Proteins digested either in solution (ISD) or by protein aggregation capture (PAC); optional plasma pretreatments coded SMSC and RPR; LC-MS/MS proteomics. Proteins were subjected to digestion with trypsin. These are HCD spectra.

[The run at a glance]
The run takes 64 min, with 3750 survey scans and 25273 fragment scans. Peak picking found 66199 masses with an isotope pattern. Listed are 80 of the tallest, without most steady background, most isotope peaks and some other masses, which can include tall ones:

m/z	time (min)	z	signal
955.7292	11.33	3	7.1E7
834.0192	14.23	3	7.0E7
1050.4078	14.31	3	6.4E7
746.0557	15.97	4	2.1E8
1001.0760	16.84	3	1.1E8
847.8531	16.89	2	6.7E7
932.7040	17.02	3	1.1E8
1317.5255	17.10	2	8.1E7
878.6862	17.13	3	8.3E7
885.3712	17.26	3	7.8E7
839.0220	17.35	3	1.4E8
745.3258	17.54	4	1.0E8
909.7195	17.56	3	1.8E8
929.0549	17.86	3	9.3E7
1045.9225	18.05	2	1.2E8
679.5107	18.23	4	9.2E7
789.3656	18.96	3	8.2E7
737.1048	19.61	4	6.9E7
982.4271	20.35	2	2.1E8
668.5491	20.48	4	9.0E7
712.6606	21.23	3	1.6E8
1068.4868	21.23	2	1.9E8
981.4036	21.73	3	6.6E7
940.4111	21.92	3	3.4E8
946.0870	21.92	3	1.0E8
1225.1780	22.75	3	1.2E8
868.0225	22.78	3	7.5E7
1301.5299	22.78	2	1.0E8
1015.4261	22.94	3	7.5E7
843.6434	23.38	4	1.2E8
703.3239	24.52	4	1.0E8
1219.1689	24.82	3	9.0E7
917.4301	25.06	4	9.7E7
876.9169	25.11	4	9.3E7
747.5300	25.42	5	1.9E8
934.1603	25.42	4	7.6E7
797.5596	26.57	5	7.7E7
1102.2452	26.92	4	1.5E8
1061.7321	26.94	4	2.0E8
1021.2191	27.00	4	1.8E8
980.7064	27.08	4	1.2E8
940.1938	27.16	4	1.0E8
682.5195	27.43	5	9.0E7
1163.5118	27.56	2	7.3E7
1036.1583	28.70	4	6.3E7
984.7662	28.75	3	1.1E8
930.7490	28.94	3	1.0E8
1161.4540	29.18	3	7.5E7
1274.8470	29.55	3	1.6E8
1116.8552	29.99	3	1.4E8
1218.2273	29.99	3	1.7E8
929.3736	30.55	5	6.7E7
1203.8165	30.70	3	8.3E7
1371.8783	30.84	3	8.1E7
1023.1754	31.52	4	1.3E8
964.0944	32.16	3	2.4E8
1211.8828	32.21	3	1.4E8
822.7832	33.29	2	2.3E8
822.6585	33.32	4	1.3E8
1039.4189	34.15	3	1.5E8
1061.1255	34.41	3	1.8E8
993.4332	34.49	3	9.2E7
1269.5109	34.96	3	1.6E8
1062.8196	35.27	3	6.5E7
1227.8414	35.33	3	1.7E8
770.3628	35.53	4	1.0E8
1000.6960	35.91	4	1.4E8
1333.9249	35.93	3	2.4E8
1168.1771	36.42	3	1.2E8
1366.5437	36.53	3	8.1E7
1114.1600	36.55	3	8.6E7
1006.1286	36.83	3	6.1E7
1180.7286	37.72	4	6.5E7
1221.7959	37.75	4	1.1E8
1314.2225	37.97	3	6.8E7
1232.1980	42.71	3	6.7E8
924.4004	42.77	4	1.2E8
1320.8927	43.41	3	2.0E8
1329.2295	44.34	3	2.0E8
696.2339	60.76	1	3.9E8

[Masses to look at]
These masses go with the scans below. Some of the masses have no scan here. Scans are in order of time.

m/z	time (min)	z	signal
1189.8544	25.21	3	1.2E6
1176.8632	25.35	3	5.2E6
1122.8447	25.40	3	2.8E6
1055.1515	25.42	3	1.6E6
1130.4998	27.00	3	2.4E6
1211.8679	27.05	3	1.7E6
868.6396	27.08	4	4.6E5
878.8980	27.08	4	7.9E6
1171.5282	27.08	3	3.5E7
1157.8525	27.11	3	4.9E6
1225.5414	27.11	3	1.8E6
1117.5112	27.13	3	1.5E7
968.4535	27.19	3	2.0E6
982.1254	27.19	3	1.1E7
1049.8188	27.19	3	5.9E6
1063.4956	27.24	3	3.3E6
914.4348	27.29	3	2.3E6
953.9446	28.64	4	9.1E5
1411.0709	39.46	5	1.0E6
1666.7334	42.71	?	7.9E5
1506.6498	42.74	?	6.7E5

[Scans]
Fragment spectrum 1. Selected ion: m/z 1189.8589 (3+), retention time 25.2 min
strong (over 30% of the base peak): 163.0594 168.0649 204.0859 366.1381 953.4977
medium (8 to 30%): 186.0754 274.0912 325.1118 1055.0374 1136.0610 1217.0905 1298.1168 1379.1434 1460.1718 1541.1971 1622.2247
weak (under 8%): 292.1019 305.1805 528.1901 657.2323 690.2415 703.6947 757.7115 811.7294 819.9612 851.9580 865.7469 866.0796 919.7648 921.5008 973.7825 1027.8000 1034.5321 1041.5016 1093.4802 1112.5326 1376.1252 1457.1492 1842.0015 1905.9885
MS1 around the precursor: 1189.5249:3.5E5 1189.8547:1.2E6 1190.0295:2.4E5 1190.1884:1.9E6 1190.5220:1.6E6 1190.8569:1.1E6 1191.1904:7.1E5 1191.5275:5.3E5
Annotated peaks: no ion series assigned
Proposed peptides: unassigned

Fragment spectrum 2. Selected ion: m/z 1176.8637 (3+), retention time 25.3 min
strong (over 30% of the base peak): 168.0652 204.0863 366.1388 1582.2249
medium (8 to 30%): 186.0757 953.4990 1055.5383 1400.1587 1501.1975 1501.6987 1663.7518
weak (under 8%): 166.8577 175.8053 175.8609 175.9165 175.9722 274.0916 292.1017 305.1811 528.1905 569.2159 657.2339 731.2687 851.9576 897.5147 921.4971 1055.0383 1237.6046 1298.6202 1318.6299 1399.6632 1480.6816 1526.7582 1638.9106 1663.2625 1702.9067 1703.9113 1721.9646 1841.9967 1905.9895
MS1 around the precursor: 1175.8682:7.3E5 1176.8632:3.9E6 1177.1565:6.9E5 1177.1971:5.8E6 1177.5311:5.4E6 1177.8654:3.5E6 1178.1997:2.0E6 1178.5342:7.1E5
Annotated peaks: no ion series assigned
Proposed peptides: unknown

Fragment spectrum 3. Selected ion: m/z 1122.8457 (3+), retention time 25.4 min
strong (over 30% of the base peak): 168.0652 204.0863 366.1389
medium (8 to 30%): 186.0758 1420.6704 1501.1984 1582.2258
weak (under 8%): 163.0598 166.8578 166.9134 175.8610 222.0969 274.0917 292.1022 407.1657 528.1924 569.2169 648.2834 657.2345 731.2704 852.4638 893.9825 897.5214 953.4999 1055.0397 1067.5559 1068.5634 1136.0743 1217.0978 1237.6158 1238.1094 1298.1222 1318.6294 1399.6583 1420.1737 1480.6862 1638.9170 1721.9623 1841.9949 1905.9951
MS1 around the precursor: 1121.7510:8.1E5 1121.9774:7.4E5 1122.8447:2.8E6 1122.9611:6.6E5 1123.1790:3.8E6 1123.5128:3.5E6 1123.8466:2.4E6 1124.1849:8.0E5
Annotated peaks: no ion series assigned
Proposed peptides: unidentified

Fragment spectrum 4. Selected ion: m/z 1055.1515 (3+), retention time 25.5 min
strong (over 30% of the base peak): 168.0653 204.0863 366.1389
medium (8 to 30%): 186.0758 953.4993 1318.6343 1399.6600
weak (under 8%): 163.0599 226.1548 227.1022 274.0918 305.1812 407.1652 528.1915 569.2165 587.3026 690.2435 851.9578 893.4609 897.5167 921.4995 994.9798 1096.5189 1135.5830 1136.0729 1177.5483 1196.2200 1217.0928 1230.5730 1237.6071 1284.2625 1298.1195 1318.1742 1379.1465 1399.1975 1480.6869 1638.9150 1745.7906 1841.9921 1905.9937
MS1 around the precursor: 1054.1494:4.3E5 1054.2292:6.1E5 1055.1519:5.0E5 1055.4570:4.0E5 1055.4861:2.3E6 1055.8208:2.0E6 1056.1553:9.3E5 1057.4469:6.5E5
Annotated peaks: no ion series assigned
Proposed peptides: unassigned

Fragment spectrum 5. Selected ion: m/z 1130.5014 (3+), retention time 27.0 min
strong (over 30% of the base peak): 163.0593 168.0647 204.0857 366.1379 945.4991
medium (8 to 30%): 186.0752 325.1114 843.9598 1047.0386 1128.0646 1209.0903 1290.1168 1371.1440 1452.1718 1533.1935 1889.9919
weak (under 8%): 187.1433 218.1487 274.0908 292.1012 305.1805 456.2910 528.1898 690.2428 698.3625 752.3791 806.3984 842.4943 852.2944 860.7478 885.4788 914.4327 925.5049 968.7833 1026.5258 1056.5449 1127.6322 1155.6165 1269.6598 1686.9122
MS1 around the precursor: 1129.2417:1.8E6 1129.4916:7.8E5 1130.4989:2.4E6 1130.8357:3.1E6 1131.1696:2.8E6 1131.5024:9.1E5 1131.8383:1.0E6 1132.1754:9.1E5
Annotated peaks:
y2	218.1487
y3	305.1805
b4	456.2910
b9	925.5049
b10	1056.5449
b11	1155.6165
b12	1269.6598
HexNAc-2H2O	168.0647
HexNAc-H2O	186.0752
HexNAc	204.0857
HexHexNAc	366.1379
Hex2HexNAc	528.1898
Y2+++	698.3625
Y3+++	752.3791
Y4+++	806.3984
Y0++	843.9598
Y1++	945.4991
Y2++	1047.0386
Y3++	1128.0646
Y4++	1209.0903
Y5++	1290.1168
Y0	1686.9122
Y1	1889.9919
Proposed peptides:
* VTVRPGESVMVNISAK with an N-glycan of about 1703 Da, composition not settled, very likely, 90%

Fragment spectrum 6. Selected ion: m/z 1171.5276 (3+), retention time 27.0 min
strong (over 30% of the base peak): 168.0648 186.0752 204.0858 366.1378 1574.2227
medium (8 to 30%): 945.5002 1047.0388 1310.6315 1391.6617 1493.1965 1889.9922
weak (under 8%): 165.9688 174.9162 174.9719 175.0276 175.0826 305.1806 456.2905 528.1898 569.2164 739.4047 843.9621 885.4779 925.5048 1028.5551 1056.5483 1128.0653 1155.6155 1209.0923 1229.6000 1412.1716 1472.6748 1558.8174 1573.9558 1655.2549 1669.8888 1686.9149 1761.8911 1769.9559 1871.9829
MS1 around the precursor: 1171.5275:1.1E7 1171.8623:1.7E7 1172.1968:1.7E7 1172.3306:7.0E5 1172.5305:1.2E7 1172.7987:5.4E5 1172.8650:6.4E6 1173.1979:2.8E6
Annotated peaks:
y3	305.1806
b4	456.2905
b7	739.4047
b9	925.5048
b10	1056.5483
b11	1155.6155
a10	1028.5551
HexNAc-2H2O	168.0648
HexNAc-H2O	186.0752
HexNAc	204.0858
HexHexNAc	366.1378
Hex2HexNAc	528.1898
Y0++	843.9621
Y1++	945.5002
Y2++	1047.0388
Y3++	1128.0653
Y4++	1209.0923
Y0	1686.9149
Y1	1889.9922
Proposed peptides:
* VTVRPGESVMVN[+1825.6610]ISAK, very likely, 90%

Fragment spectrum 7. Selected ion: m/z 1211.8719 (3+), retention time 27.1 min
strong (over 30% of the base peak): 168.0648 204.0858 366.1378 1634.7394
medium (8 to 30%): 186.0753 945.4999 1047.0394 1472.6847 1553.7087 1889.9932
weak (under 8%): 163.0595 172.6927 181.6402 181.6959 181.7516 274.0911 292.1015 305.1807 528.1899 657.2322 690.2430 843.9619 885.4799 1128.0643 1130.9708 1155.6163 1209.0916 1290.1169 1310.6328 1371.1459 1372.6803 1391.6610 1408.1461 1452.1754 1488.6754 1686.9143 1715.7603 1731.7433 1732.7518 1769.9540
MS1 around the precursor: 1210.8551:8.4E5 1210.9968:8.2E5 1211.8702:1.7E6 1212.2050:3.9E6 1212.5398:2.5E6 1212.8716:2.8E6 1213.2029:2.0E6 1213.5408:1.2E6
Annotated peaks: no ion series assigned
Proposed peptides: unidentified

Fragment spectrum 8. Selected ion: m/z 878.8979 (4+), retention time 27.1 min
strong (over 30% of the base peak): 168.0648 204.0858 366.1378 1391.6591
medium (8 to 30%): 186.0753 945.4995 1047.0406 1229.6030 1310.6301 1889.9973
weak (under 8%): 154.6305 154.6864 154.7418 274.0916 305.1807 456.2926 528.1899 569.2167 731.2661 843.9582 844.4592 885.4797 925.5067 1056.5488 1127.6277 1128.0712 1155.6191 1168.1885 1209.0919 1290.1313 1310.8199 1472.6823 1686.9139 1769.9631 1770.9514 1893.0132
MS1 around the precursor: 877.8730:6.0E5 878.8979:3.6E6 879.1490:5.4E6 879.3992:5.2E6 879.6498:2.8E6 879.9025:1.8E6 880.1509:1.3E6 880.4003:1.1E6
Annotated peaks:
y3	305.1807
b4	456.2926
b9	925.5067
b10	1056.5488
b11	1155.6191
y8-NH3	844.4592
a11	1127.6277
HexNAc-2H2O	168.0648
HexNAc-H2O	186.0753
HexNAc	204.0858
HexHexNAc	366.1378
Hex2HexNAc	528.1899
Y0++	843.9582
Y1++	945.4995
Y2++	1047.0406
Y3++	1128.0712
Y4++	1209.0919
Y5++	1290.1313
Y0	1686.9139
Y1	1889.9973
Proposed peptides:
* VTVRPGESVMVN[+1825.6610]ISAK, very likely, 90%

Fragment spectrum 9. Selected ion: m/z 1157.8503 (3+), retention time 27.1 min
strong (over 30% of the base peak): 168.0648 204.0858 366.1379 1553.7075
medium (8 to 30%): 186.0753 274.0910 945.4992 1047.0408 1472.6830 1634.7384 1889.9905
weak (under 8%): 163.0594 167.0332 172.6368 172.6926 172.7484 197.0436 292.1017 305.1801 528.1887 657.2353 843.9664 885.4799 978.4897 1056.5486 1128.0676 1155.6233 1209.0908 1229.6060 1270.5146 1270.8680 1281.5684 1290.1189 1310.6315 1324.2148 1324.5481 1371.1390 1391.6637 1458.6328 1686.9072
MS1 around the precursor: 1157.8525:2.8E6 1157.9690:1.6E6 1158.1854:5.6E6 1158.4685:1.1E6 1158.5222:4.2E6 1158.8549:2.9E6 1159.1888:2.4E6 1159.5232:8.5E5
Annotated peaks:
y3	305.1801
b10	1056.5486
b11	1155.6233
HexNAc-2H2O	168.0648
HexNAc-H2O	186.0753
HexNAc	204.0858
HexHexNAc	366.1379
Hex2HexNAc	528.1887
Y0++	843.9664
Y1++	945.4992
Y2++	1047.0408
Y3++	1128.0676
Y4++	1209.0908
Y5++	1290.1189
Y0	1686.9072
Y1	1889.9905
Proposed peptides:
* VTVRPGESVMVNISAK, glycosylated (about 1785 Da of glycan, composition uncertain), very likely, 90%

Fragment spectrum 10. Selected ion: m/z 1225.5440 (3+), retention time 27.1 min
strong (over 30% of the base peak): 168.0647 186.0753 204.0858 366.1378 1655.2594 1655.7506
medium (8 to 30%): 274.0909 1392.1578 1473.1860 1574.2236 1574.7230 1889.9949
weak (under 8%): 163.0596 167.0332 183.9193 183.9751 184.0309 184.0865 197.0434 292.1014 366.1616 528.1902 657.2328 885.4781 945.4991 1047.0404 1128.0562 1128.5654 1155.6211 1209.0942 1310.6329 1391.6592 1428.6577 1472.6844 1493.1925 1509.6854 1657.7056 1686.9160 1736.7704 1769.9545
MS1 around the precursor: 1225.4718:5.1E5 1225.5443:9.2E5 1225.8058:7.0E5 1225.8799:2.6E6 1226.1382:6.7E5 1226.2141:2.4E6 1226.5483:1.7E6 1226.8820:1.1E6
Annotated peaks: no ion series assigned
Proposed peptides: no confident match

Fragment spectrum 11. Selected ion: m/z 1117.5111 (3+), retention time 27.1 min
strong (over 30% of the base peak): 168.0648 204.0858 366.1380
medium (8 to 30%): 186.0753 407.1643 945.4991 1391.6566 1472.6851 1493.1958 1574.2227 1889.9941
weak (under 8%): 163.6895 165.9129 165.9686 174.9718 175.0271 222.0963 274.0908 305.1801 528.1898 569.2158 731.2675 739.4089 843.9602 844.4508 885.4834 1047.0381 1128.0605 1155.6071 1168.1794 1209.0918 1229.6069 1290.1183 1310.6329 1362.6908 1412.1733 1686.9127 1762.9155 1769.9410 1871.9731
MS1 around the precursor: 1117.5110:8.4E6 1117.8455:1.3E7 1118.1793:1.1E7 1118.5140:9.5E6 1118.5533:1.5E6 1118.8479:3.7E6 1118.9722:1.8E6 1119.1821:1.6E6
Annotated peaks:
y3	305.1801
b7	739.4089
b11	1155.6071
y8-NH3	844.4508
HexNAc-2H2O	168.0648
HexNAc-H2O	186.0753
HexNAc	204.0858
HexHexNAc	366.1380
Hex2HexNAc	528.1898
Y0++	843.9602
Y1++	945.4991
Y2++	1047.0381
Y3++	1128.0605
Y4++	1209.0918
Y5++	1290.1183
Y0	1686.9127
Y1	1889.9941
Proposed peptides:
* VTVRPGESVMVN[+1663.6082]ISAK, very likely, 90%

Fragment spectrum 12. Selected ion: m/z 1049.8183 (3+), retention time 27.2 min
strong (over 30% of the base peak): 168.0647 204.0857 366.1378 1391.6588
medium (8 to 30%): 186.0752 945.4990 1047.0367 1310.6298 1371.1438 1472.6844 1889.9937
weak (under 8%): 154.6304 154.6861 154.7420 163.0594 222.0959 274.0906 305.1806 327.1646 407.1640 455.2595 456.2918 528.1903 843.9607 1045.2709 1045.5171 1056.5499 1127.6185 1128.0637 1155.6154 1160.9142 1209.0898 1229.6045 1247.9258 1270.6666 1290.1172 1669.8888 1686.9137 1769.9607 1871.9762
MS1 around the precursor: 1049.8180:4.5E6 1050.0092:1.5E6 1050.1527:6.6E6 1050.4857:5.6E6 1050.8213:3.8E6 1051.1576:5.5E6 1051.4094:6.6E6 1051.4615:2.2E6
Annotated peaks:
y3	305.1806
b4	456.2918
b10	1056.5499
b11	1155.6154
a11	1127.6185
HexNAc-2H2O	168.0647
HexNAc-H2O	186.0752
HexNAc	204.0857
HexHexNAc	366.1378
Hex2HexNAc	528.1903
Y0++	843.9607
Y1++	945.4990
Y2++	1047.0367
Y3++	1128.0637
Y4++	1209.0898
Y5++	1290.1172
Y0	1686.9137
Y1	1889.9937
Proposed peptides:
* VTVRPGESVMVN[+1460.5288]ISAK, very likely, 90%

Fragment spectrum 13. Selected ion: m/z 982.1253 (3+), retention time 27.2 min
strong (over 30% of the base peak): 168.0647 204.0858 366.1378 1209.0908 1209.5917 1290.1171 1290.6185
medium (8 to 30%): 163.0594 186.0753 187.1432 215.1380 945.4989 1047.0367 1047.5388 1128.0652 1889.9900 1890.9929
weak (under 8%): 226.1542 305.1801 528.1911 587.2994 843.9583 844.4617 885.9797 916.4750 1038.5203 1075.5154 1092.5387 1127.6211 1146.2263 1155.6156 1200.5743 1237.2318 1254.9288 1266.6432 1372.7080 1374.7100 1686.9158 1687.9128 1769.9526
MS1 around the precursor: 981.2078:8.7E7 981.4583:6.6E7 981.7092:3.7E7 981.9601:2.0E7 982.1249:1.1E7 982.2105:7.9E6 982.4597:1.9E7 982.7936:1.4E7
Annotated peaks: no ion series assigned
Proposed peptides: no peptide assigned

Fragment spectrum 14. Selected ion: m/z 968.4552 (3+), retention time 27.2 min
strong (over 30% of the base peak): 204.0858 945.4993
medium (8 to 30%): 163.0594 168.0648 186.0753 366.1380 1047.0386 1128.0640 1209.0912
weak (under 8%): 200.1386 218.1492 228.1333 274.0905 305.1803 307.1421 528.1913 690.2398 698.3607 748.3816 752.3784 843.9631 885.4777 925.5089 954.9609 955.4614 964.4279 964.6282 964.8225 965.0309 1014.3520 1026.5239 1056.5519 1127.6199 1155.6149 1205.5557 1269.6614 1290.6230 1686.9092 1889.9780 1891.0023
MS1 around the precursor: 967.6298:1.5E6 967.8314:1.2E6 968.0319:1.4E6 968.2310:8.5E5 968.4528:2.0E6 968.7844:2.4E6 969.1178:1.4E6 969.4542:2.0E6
Annotated peaks:
y2	218.1492
y3	305.1803
b9	925.5089
b10	1056.5519
b11	1155.6149
b12	1269.6614
y2-H2O	200.1386
a11	1127.6199
HexNAc-2H2O	168.0648
HexNAc-H2O	186.0753
HexNAc	204.0858
HexHexNAc	366.1380
Hex2HexNAc	528.1913
Y2+++	698.3607
Y3+++	752.3784
Y0++	843.9631
Y1++	945.4993
Y2++	1047.0386
Y3++	1128.0640
Y4++	1209.0912
Y0	1686.9092
Y1	1889.9780
int NI	228.1333
Proposed peptides:
* VTVRPGESVMVN[+1216.4229]ISAK, very likely, 90%

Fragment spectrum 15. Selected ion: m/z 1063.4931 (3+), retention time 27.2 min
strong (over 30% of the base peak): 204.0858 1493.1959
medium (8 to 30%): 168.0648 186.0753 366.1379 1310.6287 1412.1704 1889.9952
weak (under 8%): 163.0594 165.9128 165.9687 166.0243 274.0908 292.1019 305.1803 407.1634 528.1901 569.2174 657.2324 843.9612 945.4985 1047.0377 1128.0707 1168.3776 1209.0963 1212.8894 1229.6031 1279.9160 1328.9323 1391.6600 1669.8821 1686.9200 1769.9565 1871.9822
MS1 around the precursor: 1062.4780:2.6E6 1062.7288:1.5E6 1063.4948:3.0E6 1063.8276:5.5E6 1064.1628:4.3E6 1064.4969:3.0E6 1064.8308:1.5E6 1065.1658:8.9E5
Annotated peaks: no ion series assigned
Proposed peptides: no reliable match

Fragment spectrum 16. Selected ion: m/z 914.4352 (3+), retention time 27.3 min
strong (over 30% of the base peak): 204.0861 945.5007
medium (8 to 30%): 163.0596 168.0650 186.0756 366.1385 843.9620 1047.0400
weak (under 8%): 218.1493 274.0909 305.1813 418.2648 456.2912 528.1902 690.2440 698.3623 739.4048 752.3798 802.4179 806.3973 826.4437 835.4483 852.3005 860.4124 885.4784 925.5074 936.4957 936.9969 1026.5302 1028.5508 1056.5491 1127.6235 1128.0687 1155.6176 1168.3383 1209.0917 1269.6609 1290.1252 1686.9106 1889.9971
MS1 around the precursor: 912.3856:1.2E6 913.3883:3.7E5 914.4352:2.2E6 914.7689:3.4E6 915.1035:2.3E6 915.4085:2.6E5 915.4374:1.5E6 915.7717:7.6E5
Annotated peaks:
y2	218.1493
y3	305.1813
y4	418.2648
b4	456.2912
b7	739.4048
b8	826.4437
b9	925.5074
b10	1056.5491
b11	1155.6176
b12	1269.6609
a10	1028.5508
a11	1127.6235
HexNAc-2H2O	168.0650
HexNAc-H2O	186.0756
HexNAc	204.0861
HexHexNAc	366.1385
Hex2HexNAc	528.1902
Y2+++	698.3623
Y3+++	752.3798
Y4+++	806.3973
Y0++	843.9620
Y5+++	860.4124
Y1++	945.5007
Y2++	1047.0400
Y3++	1128.0687
Y4++	1209.0917
Y5++	1290.1252
Y0	1686.9106
Y1	1889.9971
Proposed peptides:
* VTVRPGESVMVN[+1054.3700]ISAK, very likely, 90%

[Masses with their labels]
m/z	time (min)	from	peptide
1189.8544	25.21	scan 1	unassigned
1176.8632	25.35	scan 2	unassigned
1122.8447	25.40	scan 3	unassigned
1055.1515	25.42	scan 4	unassigned
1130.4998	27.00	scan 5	VTVRPGESVMVNISAK with an N-glycan of about 1703 Da, composition not settled
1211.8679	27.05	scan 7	unassigned
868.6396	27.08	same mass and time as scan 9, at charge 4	VTVRPGESVMVNISAK with an N-glycan of about 1785 Da, composition not settled
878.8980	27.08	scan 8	VTVRPGESVMVN[+1825.6610]ISAK
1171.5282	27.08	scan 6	VTVRPGESVMVN[+1825.6610]ISAK
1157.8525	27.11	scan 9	VTVRPGESVMVNISAK carrying about 1785 Da of N-glycan of unsettled composition
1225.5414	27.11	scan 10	unassigned
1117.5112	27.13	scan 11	VTVRPGESVMVN[+1663.6082]ISAK
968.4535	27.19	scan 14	VTVRPGESVMVN[+1216.4229]ISAK
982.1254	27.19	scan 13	unassigned
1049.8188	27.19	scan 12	VTVRPGESVMVN[+1460.5288]ISAK
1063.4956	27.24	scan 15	unassigned
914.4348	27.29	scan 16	VTVRPGESVMVN[+1054.3700]ISAK
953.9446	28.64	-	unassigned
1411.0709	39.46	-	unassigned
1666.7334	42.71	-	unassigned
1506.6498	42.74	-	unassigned